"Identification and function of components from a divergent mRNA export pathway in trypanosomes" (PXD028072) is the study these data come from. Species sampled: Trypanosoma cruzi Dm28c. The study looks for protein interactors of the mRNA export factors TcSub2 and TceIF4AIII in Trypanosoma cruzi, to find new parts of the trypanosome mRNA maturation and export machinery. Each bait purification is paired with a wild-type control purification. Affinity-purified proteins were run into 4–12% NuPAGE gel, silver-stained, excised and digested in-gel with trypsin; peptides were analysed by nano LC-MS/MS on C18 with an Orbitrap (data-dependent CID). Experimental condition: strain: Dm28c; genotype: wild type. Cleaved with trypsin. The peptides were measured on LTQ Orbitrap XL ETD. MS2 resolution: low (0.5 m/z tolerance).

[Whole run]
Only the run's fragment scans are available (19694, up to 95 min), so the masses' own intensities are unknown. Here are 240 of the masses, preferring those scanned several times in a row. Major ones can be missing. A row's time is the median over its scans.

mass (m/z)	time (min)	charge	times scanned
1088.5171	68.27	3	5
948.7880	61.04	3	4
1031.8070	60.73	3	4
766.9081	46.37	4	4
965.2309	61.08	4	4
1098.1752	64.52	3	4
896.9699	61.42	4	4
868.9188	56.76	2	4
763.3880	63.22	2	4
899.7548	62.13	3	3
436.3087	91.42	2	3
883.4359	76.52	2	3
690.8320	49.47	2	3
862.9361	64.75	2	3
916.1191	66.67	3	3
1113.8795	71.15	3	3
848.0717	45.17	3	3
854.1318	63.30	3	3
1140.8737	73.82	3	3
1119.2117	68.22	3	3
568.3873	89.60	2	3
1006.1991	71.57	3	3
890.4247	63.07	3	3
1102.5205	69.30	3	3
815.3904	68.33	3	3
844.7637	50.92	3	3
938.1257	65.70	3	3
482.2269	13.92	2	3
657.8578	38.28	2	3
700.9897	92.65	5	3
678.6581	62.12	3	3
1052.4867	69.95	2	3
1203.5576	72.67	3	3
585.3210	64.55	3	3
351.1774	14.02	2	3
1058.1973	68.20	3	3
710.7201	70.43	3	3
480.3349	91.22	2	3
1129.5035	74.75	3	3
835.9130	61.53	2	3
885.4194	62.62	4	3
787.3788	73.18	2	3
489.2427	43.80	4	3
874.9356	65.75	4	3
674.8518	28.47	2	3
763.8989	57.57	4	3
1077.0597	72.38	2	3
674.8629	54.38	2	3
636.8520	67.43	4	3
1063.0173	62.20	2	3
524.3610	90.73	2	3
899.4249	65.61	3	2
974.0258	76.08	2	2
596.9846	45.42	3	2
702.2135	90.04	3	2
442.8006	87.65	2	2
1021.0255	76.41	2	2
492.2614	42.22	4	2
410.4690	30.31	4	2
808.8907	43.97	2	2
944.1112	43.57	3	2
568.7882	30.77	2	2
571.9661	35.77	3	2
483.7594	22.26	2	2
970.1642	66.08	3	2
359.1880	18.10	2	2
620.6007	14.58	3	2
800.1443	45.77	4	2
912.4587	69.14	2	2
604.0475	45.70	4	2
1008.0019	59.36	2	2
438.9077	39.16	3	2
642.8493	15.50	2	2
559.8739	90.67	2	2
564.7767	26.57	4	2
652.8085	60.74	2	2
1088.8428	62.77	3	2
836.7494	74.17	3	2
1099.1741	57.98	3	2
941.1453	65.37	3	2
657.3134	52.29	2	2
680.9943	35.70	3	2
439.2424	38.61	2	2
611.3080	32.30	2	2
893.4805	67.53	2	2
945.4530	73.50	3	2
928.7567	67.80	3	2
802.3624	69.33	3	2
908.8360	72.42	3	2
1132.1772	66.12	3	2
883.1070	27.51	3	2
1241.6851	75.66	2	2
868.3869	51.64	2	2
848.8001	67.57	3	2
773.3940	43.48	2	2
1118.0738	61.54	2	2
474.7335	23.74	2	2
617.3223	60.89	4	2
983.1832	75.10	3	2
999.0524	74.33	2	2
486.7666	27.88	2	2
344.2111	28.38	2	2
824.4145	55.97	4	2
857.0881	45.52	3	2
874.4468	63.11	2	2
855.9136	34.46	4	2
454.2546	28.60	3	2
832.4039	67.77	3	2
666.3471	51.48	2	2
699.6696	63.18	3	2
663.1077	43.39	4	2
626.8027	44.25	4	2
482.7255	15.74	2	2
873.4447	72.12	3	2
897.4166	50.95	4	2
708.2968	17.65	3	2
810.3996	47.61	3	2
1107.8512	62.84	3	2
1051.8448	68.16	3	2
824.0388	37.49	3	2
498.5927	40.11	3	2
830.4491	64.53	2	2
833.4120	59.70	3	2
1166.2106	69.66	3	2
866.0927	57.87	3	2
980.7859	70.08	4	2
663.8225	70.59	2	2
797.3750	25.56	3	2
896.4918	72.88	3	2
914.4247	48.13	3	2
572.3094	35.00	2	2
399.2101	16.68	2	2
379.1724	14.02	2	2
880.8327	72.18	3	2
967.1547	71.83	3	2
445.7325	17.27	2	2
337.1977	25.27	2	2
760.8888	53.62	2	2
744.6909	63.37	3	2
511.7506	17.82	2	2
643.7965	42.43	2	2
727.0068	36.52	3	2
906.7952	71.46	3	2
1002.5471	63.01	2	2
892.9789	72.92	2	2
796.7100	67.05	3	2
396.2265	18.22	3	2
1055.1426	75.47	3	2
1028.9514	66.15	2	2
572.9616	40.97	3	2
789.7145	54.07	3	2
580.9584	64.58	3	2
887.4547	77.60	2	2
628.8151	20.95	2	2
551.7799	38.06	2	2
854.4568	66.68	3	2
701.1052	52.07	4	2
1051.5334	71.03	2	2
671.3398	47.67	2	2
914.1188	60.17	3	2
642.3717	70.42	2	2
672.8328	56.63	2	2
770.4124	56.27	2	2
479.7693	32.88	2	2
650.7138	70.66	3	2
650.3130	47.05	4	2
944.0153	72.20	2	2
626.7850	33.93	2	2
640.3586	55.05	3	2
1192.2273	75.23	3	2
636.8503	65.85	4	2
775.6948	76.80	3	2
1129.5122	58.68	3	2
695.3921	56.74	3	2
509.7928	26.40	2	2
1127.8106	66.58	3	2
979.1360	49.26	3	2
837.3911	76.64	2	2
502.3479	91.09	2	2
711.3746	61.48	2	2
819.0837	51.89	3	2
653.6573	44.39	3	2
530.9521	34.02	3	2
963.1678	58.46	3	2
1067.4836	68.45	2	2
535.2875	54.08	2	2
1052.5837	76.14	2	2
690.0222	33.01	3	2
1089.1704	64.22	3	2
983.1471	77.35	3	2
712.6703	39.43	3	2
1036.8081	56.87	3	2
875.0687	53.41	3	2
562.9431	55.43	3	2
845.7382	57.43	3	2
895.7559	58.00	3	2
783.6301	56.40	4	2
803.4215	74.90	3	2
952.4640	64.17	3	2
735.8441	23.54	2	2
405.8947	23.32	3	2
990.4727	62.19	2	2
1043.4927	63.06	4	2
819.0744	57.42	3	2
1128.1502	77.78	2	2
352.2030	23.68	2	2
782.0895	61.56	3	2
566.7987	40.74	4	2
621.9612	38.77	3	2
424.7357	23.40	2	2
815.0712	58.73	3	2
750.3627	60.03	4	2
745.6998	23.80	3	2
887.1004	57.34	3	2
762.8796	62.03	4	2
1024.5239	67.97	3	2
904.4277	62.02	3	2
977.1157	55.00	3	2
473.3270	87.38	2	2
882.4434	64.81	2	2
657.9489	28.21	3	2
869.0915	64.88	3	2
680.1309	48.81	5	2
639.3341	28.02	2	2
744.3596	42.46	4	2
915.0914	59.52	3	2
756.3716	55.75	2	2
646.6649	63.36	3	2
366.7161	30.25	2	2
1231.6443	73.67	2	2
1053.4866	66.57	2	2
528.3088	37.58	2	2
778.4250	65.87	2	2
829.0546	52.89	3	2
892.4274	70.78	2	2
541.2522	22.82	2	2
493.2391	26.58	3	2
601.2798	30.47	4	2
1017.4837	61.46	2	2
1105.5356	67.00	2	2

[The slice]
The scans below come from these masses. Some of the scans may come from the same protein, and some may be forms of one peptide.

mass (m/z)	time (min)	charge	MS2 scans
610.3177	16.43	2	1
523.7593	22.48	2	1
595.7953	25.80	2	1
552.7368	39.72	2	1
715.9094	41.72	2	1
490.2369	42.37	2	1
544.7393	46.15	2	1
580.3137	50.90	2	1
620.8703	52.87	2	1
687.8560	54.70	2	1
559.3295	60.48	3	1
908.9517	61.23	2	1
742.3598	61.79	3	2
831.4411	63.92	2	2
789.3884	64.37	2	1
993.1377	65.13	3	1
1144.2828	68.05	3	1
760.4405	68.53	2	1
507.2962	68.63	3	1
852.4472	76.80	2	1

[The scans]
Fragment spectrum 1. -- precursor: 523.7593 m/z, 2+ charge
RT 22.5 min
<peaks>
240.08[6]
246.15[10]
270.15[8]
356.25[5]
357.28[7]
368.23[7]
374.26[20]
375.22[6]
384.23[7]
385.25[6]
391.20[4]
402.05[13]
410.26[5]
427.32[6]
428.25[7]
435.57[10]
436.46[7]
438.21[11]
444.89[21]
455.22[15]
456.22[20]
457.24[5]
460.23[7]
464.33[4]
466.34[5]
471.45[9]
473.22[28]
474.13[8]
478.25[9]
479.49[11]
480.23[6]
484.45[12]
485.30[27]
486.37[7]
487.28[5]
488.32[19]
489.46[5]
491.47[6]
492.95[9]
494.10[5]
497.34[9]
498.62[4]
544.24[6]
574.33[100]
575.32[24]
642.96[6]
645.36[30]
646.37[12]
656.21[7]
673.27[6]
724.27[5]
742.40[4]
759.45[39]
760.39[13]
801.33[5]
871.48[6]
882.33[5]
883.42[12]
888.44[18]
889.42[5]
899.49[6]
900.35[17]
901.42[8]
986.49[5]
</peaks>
ID: ASENAAEQVK (prob. 99%)
Ion assignments:
y2 246.15
y3 374.26
y5 574.33
y6 645.36
y7 759.45
y8 888.44
y8++ 444.89
y9++ 488.32
b4 402.05
b5 473.22
b6 544.24
b7 673.27
b8 801.33
b9 900.35
y3-H2O 356.25
y3-NH3 357.28
y4-H2O 485.30
y7-NH3 742.40
y8-NH3 871.48
b3-H2O 270.15
b4-H2O 384.23
b5-H2O 455.22
b5-NH3 456.22
b7-NH3 656.21
b9-H2O 882.33
b9-NH3 883.42
y3 M+1 375.22
b5-NH3 M+1 457.24
b5 M+1 474.13
y4-H2O M+1 486.37
y5 M+1 575.32
y6 M+1 646.37
y7 M+1 760.39
y8 M+1 889.42
b9 M+1 901.42

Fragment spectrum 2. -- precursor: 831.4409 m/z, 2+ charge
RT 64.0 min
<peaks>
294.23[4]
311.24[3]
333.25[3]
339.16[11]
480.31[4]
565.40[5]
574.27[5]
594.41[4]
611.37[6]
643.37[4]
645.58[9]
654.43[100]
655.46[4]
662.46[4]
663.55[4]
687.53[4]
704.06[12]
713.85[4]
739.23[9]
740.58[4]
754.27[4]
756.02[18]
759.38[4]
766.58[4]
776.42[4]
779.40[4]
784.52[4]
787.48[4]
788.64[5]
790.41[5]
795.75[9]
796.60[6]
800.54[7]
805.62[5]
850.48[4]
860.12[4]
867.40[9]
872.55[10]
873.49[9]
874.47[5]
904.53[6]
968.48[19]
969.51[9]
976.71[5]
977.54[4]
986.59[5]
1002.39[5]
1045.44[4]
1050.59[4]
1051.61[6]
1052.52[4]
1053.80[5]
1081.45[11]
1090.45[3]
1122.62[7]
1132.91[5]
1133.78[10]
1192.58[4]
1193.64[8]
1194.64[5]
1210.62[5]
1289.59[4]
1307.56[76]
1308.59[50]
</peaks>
ID: EQIVAAFQIITGDEK (prob. 85%); else none of these (prob. 15%)
Ion assignments:
y6 662.46
y9 1050.59
y11 1192.58
b7 759.38
b6-H2O 594.41

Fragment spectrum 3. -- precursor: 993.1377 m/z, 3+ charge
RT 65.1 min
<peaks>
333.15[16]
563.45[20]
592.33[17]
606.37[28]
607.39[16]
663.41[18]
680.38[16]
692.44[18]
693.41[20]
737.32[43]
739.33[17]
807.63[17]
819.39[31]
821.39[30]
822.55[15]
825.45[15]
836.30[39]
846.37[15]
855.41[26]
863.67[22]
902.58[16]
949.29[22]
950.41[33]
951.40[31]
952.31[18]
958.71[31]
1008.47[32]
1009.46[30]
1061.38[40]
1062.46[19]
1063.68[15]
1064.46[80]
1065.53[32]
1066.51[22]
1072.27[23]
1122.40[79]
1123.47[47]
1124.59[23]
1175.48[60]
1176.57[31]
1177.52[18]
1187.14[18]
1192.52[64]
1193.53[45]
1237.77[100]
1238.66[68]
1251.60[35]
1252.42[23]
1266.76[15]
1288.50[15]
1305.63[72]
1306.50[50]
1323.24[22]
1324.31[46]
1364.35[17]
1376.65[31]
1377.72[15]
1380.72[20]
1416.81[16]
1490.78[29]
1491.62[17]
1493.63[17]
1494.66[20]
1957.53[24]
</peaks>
ID: SKDC[Carbamidomethyl]TQVEINPLVELENGDVMC[Carbamidomethyl]IDAK (prob. 99%)
Ion assignments:
y3 333.15
y5 606.37
y6 737.32
y7 836.30
y9 1008.47
y10 1122.40
y11 1251.60
y12 1364.35
y13 1493.63
y17++ 958.71
y23++ 1324.31
b5 592.33
b7 819.39
b9 1061.38
b10 1175.48
b12++ 693.41
b14++ 807.63
b15++ 863.67
b22++ 1266.76
b23++ 1323.24
b24++ 1380.72
b15-NH3++ or b15-H2O++ 855.41
b9 M+1 1062.46
y10 M+1 1123.47
b10 M+1 1176.57
y11 M+1 1252.42

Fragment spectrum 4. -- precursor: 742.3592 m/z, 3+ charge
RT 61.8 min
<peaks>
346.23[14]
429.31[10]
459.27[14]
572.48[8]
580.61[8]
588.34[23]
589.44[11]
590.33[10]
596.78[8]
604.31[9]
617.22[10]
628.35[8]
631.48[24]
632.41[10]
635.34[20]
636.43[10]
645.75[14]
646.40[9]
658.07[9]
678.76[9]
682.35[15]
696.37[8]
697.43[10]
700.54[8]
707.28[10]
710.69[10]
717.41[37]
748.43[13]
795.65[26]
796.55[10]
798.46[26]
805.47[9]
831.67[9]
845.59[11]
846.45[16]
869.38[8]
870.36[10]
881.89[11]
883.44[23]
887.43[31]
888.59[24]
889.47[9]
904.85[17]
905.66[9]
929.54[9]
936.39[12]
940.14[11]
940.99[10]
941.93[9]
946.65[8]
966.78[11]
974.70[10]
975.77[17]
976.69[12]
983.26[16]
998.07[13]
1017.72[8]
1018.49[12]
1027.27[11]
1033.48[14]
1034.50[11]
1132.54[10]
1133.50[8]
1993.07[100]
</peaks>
ID: TASPMFIGSAEGGMGIEELAQK via the M+1 peak (prob. 99%)
Ion assignments:
y3 346.23
y4 459.27
y5 588.34
y6 717.41
y8 887.43
y9 1018.49
y11 1132.54
y12++ 631.48
y14++ 710.69
y16++ 795.65
y19++ 983.26
b6 635.34
b7 748.43
b8 805.47
b18++ 883.44
b19++ 940.14
b20++ 975.77
y13-H2O++ 658.07
y20-H2O++ 1017.72
b6-H2O 617.22
b10-NH3 946.65
y5 M+1 589.44
b6 M+1 636.43
y11 M+1 1133.50

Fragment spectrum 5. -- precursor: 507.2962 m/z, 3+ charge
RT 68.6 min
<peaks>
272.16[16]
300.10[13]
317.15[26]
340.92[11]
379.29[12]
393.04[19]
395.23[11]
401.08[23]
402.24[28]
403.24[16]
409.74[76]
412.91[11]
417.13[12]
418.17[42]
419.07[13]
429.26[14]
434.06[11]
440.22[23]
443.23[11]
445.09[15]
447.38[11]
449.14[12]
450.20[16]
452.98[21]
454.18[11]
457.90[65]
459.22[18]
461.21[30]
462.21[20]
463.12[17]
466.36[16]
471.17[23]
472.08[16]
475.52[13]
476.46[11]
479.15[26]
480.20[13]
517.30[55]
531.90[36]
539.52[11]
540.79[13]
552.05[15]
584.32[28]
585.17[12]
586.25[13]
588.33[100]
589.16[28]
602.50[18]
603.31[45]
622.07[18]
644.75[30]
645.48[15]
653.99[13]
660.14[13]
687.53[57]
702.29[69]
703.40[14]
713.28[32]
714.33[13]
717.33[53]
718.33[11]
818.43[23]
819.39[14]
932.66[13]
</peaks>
ID: VNLLYVTEAVTGIK (prob. 99%)
Ion assignments:
y3 317.15
y4 418.17
y5 517.30
y6 588.33
y7 717.33
y8 818.43
y8++ 409.74
y9++ 459.22
y10++ 540.79
y12++ 653.99
b4 440.22
b5 603.31
b6 702.29
b7++ 402.24
b11++ 602.50
b13++ 687.53
y3-NH3 300.10
b5-NH3 586.25
b8-H2O++ 457.90
y4 M+1 419.07
y6 M+1 589.16
b6 M+1 703.40
y7 M+1 718.33
y8 M+1 819.39

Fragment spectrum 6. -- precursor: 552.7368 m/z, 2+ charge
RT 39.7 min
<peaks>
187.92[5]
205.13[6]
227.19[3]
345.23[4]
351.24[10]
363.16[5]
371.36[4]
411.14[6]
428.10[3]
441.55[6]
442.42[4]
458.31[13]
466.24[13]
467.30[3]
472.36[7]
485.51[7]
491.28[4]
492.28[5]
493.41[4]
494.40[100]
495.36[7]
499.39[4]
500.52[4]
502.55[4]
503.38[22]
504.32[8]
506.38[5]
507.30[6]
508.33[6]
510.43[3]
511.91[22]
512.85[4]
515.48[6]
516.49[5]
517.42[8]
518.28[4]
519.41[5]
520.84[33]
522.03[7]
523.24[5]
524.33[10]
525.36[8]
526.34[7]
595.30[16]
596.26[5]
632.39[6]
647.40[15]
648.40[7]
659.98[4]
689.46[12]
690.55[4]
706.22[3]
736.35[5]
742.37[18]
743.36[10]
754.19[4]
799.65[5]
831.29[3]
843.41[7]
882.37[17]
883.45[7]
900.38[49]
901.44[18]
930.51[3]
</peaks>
ID: GM[Oxidation]GTFEDGFK (prob. 99%)
Ion assignments:
y3 351.24
y4 466.24
y5 595.30
y6 742.37
y7 843.41
y8 900.38
y9++ 524.33
b2 205.13
b4 363.16
y8-H2O 882.37
b4-H2O 345.23
b5-H2O 492.28
b7-H2O 736.35
y4 M+1 467.30
y5 M+1 596.26
y6 M+1 743.36
y8 M+1 901.44

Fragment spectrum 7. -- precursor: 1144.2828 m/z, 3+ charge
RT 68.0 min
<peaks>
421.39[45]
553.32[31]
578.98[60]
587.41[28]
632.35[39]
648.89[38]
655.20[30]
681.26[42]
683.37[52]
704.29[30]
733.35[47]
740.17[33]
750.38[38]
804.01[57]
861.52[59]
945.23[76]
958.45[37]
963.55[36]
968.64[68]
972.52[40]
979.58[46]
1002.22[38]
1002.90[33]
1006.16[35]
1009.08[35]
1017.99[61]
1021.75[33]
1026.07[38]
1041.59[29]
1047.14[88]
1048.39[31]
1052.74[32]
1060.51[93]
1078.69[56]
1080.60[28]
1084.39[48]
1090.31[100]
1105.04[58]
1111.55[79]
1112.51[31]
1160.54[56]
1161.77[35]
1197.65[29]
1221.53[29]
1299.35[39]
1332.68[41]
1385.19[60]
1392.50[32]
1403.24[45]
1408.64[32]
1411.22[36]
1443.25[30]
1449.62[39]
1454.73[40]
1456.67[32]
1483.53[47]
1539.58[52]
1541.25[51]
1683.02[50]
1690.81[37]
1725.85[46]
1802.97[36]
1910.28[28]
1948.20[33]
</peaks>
ID: no confident match

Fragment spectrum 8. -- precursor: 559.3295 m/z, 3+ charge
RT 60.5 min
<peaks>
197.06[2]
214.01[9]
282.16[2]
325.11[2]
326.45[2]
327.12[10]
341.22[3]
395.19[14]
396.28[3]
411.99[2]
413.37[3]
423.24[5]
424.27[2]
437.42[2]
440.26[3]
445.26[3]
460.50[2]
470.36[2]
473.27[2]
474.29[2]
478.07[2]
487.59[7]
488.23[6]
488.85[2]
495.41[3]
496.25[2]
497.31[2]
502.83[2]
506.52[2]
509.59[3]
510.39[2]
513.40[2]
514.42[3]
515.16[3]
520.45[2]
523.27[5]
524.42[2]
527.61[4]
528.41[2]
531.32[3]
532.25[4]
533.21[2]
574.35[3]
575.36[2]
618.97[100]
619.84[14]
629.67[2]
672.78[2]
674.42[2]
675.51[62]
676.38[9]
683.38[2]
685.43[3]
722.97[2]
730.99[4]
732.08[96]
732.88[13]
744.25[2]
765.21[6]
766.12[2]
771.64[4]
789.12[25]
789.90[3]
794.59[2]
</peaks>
Against scan 5, this peptide measures about 156.10 Da heavier. The peaks in common include scan 5's b4. Shifted by that mass, divided by the ion's charge: that scan's y3 to 473.27 (y4 here), y4 to 574.35 (y5 here), y10++ to 618.97 (y11++ here), y12++ to 732.08 (y13++ here).
ID: VNLLYVTEAVTGIKR (prob. 99%)
Ion assignments:
y4 473.27
y5 574.35
y8++ 437.42
y11++ 618.97
y12++ 675.51
y13++ 732.08
y14++ 789.12
b2 214.01
b3 327.12
b4 440.26
b2-NH3 197.06
b4-NH3 423.24
b4-NH3 M+1 424.27

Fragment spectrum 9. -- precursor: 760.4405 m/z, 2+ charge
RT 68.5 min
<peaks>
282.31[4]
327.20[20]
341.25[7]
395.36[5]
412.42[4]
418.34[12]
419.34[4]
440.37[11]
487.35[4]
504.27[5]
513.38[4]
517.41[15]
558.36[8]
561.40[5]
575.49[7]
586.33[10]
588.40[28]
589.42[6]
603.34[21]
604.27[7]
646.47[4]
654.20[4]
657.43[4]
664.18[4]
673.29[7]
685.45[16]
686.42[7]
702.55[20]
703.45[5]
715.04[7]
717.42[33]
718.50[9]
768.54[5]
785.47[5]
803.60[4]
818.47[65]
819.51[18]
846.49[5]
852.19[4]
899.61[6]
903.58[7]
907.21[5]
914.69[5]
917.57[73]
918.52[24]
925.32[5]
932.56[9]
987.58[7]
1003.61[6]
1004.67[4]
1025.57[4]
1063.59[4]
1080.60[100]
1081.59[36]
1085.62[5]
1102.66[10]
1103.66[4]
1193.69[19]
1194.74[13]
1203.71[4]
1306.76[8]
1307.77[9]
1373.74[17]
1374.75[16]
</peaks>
Same neutral mass as scan 5, in a different charge state and at about the same time. Shared peaks include scan 5's b4, b5, b6, y4, y5, y6, y7 and y8.
ID: VNLLYVTEAVTGIK (prob. 99%)
Ion assignments:
y4 418.34
y5 517.41
y6 588.40
y7 717.42
y8 818.47
y9 917.57
y10 1080.60
y11 1193.69
y12 1306.76
b3 327.20
b4 440.37
b5 603.34
b6 702.55
b7 803.60
b8 932.56
b9 1003.61
b10 1102.66
b11 1203.71
b13 1373.74
y9-H2O 899.61
y10-NH3 1063.59
b5-NH3 586.33
b6-NH3 685.45
b7-H2O 785.47
b10-NH3 1085.62
a4 412.42
a5 575.49
y4 M+1 419.34
y6 M+1 589.42
b5 M+1 604.27
b6-NH3 M+1 686.42
b6 M+1 703.45
y7 M+1 718.50
y8 M+1 819.51
y9 M+1 918.52
b9 M+1 1004.67
y10 M+1 1081.59
b10 M+1 1103.66
y11 M+1 1194.74
b13 M+1 1374.75

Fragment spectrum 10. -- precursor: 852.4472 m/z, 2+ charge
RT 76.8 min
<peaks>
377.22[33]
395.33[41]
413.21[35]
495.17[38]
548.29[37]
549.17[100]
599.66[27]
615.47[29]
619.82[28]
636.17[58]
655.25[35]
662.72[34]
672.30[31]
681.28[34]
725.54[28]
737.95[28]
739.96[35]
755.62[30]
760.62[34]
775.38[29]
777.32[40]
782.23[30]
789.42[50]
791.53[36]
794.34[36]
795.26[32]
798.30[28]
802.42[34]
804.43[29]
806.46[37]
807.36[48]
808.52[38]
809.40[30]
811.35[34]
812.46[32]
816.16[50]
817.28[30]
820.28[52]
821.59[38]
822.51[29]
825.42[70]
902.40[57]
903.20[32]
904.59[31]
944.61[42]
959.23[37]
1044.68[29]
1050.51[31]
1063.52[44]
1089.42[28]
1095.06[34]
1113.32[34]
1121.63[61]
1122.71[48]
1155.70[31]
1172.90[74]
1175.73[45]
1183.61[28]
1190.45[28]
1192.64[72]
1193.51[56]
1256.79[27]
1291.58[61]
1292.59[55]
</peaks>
ID: [Acetyl]-EQIVAAFQIITGDEK (prob. 85%); else none of these (prob. 15%)
Ion assignments:
y5 549.17
y7 775.38
y9 1050.51
y10 1121.63
y11 1192.64
y12 1291.58
b3 413.21
b10 1155.70
b11 1256.79
y10 M+1 1122.71
y11 M+1 1193.51
y12 M+1 1292.59

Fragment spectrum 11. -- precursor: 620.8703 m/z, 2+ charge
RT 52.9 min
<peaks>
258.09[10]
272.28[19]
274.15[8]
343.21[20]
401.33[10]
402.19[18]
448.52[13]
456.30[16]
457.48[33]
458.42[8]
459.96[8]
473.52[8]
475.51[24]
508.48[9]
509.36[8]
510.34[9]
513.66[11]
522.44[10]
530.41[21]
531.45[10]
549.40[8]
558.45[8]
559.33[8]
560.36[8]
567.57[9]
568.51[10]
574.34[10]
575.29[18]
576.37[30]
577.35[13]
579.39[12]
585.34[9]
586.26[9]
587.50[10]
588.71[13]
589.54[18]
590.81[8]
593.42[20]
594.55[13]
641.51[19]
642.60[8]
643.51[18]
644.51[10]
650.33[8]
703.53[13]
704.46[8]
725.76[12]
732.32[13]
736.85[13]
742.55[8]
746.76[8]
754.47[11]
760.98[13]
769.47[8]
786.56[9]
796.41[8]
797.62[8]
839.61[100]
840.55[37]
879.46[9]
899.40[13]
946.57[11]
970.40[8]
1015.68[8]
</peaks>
ID: unassigned

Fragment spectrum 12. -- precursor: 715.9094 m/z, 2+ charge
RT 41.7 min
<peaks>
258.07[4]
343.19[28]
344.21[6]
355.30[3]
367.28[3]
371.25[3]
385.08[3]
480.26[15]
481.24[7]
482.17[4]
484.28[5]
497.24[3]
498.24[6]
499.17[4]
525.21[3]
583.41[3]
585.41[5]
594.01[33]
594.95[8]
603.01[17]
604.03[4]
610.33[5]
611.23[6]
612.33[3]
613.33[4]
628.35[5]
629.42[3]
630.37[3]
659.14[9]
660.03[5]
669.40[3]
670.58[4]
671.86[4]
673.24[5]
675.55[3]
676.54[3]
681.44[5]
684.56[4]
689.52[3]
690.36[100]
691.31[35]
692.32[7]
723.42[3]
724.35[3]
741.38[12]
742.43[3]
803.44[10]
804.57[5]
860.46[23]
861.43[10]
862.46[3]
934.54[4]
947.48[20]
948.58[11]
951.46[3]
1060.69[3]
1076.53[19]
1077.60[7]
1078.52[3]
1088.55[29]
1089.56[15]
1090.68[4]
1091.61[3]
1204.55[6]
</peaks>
ID: ILQESGLPLHPAR (prob. 99%)
Ion assignments:
y3 343.19
y4 480.26
y6 690.36
y7 803.44
y8 860.46
y9 947.48
y10 1076.53
y11 1204.55
y11++ 603.01
y12++ 659.14
b3 355.30
b4 484.28
b6 628.35
b7 741.38
b9 951.46
b10 1088.55
y6-NH3 673.24
b6-H2O 610.33
b6-NH3 611.23
b7-H2O 723.42
b7-NH3 724.35
b9-NH3 934.54
b6-NH3 M+1 612.33
y6 M+1 691.31
b7 M+1 742.43
y7 M+1 804.57
y8 M+1 861.43
y9 M+1 948.58
y10 M+1 1077.60
b10 M+1 1089.56

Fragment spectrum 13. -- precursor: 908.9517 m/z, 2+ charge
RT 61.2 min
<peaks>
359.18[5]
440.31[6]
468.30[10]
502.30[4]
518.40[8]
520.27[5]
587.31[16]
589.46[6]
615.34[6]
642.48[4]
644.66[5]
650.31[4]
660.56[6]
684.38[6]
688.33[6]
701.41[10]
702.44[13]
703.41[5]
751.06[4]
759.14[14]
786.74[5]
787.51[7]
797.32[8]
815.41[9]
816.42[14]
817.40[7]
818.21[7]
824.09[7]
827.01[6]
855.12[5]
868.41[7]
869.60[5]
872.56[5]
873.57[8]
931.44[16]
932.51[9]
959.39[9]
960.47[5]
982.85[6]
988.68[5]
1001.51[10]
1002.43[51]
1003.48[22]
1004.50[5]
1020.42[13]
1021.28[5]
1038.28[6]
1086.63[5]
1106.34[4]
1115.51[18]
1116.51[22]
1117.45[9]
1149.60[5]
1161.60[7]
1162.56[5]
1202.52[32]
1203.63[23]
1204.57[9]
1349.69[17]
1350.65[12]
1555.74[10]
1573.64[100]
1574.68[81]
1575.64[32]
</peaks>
ID: [Gln->pyro-Glu]-QKDIFSLADDTQIDPK (prob. 99%)
Ion assignments:
y3 359.18
y6 701.41
y7 816.42
y8 931.44
y9 1002.43
y10 1115.51
y11 1202.52
y12 1349.69
b4 468.30
b5 615.34
b6 702.44
b7 815.41
b9 1001.51
b10 1116.51
b14 1573.64
b7-H2O 797.32
b8-H2O 868.41
b14-H2O 1555.74
a4 440.31
a5 587.31
b6 M+1 703.41
y7 M+1 817.40
b8-H2O M+1 869.60
y8 M+1 932.51
y9 M+1 1003.48
b10 M+1 1117.45
y11 M+1 1203.63
y12 M+1 1350.65
b14 M+1 1574.68

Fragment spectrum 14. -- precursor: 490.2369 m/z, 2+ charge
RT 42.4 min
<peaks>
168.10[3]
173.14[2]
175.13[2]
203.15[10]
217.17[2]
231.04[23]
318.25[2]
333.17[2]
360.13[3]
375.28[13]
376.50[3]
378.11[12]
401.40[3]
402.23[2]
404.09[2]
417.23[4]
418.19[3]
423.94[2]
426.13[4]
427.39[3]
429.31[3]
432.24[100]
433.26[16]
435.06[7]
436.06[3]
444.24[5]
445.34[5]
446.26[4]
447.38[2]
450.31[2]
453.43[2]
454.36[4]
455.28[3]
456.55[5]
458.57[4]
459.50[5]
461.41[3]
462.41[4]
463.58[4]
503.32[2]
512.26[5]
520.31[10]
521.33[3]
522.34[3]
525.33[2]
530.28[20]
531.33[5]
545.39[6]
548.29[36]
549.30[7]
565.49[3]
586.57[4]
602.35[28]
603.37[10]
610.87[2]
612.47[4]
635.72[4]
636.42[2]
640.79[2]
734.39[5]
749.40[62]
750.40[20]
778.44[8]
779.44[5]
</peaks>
ID: TEFGIPC[Carbamidomethyl]R (prob. 99%)
Ion assignments:
y1 175.13
y3 432.24
y4 545.39
y5 602.35
y6 749.40
y6++ 375.28
b2 231.04
b3 378.11
b5 548.29
b3-H2O 360.13
b4-H2O 417.23
b5-H2O 530.28
a2 203.15
a5 520.31
y3 M+1 433.26
b5-H2O M+1 531.33
b5 M+1 549.30
y5 M+1 603.37
y6 M+1 750.40

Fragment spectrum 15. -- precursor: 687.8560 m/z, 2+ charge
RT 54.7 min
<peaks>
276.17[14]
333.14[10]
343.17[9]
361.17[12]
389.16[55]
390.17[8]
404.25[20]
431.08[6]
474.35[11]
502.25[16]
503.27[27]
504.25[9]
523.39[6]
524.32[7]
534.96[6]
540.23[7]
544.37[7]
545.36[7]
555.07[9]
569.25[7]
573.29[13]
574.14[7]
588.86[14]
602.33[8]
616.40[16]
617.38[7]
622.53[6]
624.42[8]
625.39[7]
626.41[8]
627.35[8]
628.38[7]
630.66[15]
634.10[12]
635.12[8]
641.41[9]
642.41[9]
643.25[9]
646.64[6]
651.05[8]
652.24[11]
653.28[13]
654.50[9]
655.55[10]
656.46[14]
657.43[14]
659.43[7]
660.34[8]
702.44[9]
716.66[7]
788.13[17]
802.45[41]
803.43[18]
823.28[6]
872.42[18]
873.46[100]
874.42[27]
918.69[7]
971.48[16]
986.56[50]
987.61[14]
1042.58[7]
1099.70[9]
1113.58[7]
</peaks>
ID: C[Carbamidomethyl]DIIAEGIVAASR (prob. 99%)
Ion assignments:
y3 333.14
y4 404.25
y5 503.27
y6 616.40
y8 802.45
y9 873.46
y10 986.56
y11 1099.70
b2 276.17
b3 389.16
b4 502.25
b5 573.29
b6 702.44
b8 872.42
b9 971.48
b10 1042.58
b11 1113.58
a3 361.17
a5 545.36
b3 M+1 390.17
y5 M+1 504.25
y6 M+1 617.38
y8 M+1 803.43
y9 M+1 874.42
y10 M+1 987.61

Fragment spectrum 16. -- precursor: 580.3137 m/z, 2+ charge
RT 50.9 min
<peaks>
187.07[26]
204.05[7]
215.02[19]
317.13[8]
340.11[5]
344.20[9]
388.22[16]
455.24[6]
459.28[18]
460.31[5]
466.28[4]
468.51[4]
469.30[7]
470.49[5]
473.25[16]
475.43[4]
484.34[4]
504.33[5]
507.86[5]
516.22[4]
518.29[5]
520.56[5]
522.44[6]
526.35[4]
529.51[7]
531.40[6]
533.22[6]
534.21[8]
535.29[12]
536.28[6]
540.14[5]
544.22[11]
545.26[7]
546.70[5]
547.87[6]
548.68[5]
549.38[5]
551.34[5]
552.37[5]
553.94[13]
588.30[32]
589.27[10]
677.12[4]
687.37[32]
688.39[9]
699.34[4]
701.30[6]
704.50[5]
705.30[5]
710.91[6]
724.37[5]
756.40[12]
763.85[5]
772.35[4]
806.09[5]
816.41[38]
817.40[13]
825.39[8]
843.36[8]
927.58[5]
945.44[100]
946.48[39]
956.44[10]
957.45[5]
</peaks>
ID: TLEEVEAALGK (prob. 99%)
Ion assignments:
y2 204.05
y3 317.13
y4 388.22
y5 459.28
y6 588.30
y7 687.37
y8 816.41
y9 945.44
b2 215.02
b6 701.30
b7 772.35
b8 843.36
b9 956.44
b4-H2O 455.24
b8-H2O 825.39
a5 544.22
a2 or y2-NH3 187.07
b3 or y7++ 344.20
b4 or y9++ 473.25
y5 M+1 460.31
y6 M+1 589.27
y7 M+1 688.39
y8 M+1 817.40
y9 M+1 946.48
b9 M+1 957.45

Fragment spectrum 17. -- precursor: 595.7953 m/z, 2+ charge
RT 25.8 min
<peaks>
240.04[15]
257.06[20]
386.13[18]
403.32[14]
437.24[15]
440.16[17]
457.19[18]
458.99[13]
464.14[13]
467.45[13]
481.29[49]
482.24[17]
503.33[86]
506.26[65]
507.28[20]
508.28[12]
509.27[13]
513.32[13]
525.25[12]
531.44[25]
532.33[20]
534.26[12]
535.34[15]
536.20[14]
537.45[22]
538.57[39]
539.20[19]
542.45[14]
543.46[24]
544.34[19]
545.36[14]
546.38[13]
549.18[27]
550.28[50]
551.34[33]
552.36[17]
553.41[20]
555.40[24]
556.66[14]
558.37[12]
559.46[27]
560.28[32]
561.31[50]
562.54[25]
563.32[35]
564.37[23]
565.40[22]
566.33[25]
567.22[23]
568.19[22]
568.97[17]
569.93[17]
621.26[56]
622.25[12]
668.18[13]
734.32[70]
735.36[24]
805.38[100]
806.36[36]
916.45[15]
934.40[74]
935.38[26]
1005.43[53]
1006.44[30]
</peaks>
ID: NAAEALDC[Carbamidomethyl]AKK (prob. 99%)
Ion assignments:
y4 506.26
y5 621.26
y6 734.32
y7 805.38
y7++ 403.32
y8 934.40
y9 1005.43
y9++ 503.33
b3 257.06
b4 386.13
b5 457.19
b3-NH3 240.04
b5-NH3 440.16
y8-H2O or b9 916.45
y4 M+1 507.28
y5 M+1 622.25
y6 M+1 735.36
y7 M+1 806.36
y8 M+1 935.38
y9 M+1 1006.44

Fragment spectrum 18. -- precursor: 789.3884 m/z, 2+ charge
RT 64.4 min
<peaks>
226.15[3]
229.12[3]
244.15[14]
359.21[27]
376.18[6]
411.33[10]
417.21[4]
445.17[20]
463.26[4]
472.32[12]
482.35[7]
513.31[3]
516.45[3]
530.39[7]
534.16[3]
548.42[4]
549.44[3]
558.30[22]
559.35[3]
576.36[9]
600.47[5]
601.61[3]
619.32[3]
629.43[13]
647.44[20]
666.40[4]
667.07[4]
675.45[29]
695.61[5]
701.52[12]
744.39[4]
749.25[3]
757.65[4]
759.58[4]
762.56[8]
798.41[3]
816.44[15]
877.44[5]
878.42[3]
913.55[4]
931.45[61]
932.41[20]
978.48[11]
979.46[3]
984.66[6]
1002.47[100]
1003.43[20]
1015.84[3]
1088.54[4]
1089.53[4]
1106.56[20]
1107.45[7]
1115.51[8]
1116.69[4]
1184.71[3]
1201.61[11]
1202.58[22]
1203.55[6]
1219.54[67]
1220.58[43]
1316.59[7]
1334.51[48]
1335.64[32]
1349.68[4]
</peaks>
Relative to scan 13, the neutral mass is about 239.13 Da lighter. Recurring here: that scan's y3, y6, y7, y8, y9, y10, y11 and y12. Moved by the same mass: scan 13's b4 to 229.12 (b2 here), b5 to 376.18 (b3 here), b6 to 463.26 (b4 here), b7 to 576.36 (b5 here), b10 to 877.44 (b8 here).
ID: DIFSLADDTQIDPK (prob. 99%)
Ion assignments:
y2 244.15
y3 359.21
y4 472.32
y5 600.47
y6 701.52
y7 816.44
y8 931.45
y9 1002.47
y10 1115.51
y11 1202.58
y12 1349.68
y12++ 675.45
b2 229.12
b3 376.18
b4 463.26
b5 576.36
b6 647.44
b8 877.44
b9 978.48
b10 1106.56
b11 1219.54
b12 1334.51
y2-H2O 226.15
y7-H2O 798.41
y8-H2O 913.55
y11-H2O 1184.71
b4-H2O 445.17
b5-H2O 558.30
b6-H2O 629.43
b7-H2O 744.39
b10-H2O 1088.54
b11-H2O 1201.61
b12-H2O 1316.59
a5 548.42
a6 619.32
b5-H2O M+1 559.35
b8 M+1 878.42
y8 M+1 932.41
b9 M+1 979.46
y9 M+1 1003.43
b10 M+1 1107.45
y10 M+1 1116.69
y11 M+1 1203.55
b11 M+1 1220.58
b12 M+1 1335.64

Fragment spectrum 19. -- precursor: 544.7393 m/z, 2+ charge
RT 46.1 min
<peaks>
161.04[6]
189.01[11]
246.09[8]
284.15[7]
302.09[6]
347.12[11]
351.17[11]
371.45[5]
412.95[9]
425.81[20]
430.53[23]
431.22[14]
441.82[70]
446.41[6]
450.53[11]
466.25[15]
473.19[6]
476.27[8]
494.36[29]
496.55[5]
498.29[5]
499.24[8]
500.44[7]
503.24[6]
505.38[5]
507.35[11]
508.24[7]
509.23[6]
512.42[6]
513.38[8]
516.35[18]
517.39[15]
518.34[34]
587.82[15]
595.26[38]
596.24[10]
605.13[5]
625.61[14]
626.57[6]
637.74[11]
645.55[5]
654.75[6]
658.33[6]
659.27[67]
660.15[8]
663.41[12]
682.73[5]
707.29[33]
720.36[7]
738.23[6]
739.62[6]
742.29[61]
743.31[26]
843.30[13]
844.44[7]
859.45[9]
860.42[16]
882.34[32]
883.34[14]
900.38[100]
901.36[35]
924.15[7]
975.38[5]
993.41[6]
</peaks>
Against scan 6, this peptide measures about 16.00 Da lighter. The peaks in common include that scan's y3, y4, y5, y6, y7 and y8. Moved by the same mass, divided by the ion's charge: scan 6's b2 to 189.01, b4 to 347.12, y9++ to 516.35.
ID: GMGTFEDGFK (prob. 99%)
Ion assignments:
y3 351.17
y4 466.25
y5 595.26
y6 742.29
y7 843.30
y8 900.38
y9++ 516.35
b2 189.01
b3 246.09
b4 347.12
b7 738.23
y8-H2O++ 441.82
y9-H2O++ 507.35
b5-H2O 476.27
b6-H2O 605.13
b7-H2O 720.36
a2 161.04
y5 M+1 596.24
y6 M+1 743.31
y7 M+1 844.44
y8 M+1 901.36

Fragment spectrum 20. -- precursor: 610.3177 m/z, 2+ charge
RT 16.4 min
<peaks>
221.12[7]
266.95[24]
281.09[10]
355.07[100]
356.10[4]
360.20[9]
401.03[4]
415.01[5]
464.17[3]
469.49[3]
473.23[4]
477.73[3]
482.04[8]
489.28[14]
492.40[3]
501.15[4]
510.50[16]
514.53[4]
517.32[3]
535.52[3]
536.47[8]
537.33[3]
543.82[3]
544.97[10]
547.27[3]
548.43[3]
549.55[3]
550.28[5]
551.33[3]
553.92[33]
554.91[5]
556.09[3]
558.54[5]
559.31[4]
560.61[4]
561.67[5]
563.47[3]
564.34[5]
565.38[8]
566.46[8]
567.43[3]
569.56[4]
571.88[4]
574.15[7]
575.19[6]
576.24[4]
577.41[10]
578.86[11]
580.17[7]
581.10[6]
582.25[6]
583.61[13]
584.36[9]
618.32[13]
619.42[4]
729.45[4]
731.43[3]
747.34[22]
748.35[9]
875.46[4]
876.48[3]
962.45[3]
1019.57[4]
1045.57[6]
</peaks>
ID: LSGSKEEEGKR (prob. 99%)
Ion assignments:
y3 360.20
y4 489.28
y5 618.32
y6 747.34
y7 875.46
y8 962.45
y9 1019.57
y9++ 510.50
y10++ 553.92
b5 473.23
b7 731.43
b10 1045.57
y10-H2O++ 544.97
b6-H2O 584.36
y5 M+1 619.42
y6 M+1 748.35
y7 M+1 876.48

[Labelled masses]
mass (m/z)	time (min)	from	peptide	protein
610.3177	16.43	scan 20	LSGSKEEEGKR	Succinate--CoA ligase [ADP-forming] subunit beta, mitochondrial (A0A2V2V0C8)
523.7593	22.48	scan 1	ASENAAEQVK	Succinate--CoA ligase [ADP-forming] subunit beta, mitochondrial (A0A2V2V0C8)
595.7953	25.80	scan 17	NAAEALDC[Carbamidomethyl]AKK	Succinate--CoA ligase [ADP-forming] subunit beta, mitochondrial (A0A2V2V0C8)
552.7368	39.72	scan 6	GM[Oxidation]GTFEDGFK	Succinate--CoA ligase [ADP-forming] subunit beta, mitochondrial (A0A2V2V0C8)
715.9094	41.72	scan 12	ILQESGLPLHPAR	Succinate--CoA ligase [ADP-forming] subunit beta, mitochondrial (A0A2V2V0C8)
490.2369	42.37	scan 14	TEFGIPC[Carbamidomethyl]R	Succinate--CoA ligase [ADP-forming] subunit beta, mitochondrial (A0A2V2V0C8)
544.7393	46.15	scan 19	GMGTFEDGFK	Succinate--CoA ligase [ADP-forming] subunit beta, mitochondrial (A0A2V2V0C8)
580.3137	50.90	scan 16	TLEEVEAALGK	Succinate--CoA ligase [ADP-forming] subunit beta, mitochondrial (A0A2V2V0C8)
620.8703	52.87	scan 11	not assigned	-
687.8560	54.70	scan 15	C[Carbamidomethyl]DIIAEGIVAASR	Succinate--CoA ligase [ADP-forming] subunit beta, mitochondrial (A0A2V2V0C8)
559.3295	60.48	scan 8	VNLLYVTEAVTGIKR	Succinate--CoA ligase [ADP-forming] subunit beta, mitochondrial (A0A2V2V0C8)
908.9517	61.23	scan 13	[Gln->pyro-Glu]-QKDIFSLADDTQIDPK	Succinate--CoA ligase [ADP-forming] subunit beta, mitochondrial (A0A2V2V0C8)
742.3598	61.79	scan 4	TASPMFIGSAEGGMGIEELAQK via the M+1 peak	Succinate--CoA ligase [ADP-forming] subunit beta, mitochondrial (A0A2V2V0C8)
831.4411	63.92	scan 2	EQIVAAFQIITGDEK	Succinate--CoA ligase [ADP-forming] subunit beta, mitochondrial (A0A2V2V0C8)
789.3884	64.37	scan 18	DIFSLADDTQIDPK	Succinate--CoA ligase [ADP-forming] subunit beta, mitochondrial (A0A2V2V0C8)
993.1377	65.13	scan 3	SKDC[Carbamidomethyl]TQVEINPLVELENGDVMC[Carbamidomethyl]IDAK	Succinate--CoA ligase [ADP-forming] subunit beta, mitochondrial (A0A2V2V0C8)
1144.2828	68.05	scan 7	not assigned	-
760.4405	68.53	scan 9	VNLLYVTEAVTGIK	Succinate--CoA ligase [ADP-forming] subunit beta, mitochondrial (A0A2V2V0C8)
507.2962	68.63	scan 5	VNLLYVTEAVTGIK	Succinate--CoA ligase [ADP-forming] subunit beta, mitochondrial (A0A2V2V0C8)
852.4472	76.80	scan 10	[Acetyl]-EQIVAAFQIITGDEK	Succinate--CoA ligase [ADP-forming] subunit beta, mitochondrial (A0A2V2V0C8)

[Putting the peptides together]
- Scans 1, 2, 3, 4, 5, 6, 8, 9, 10, 12, 13, 14, 15, 16, 17, 18, 19 and 20: 15 peptides of Succinate--CoA ligase [ADP-forming] subunit beta, mitochondrial (C4B63_57g98, A0A2V2V0C8). These scans cover residues 39-57, 75-84, 92-102, 120-134, 146-167, 201-210, 218-243, 254-269, 324-338, 353-365 and 378-401 of its 418 residues.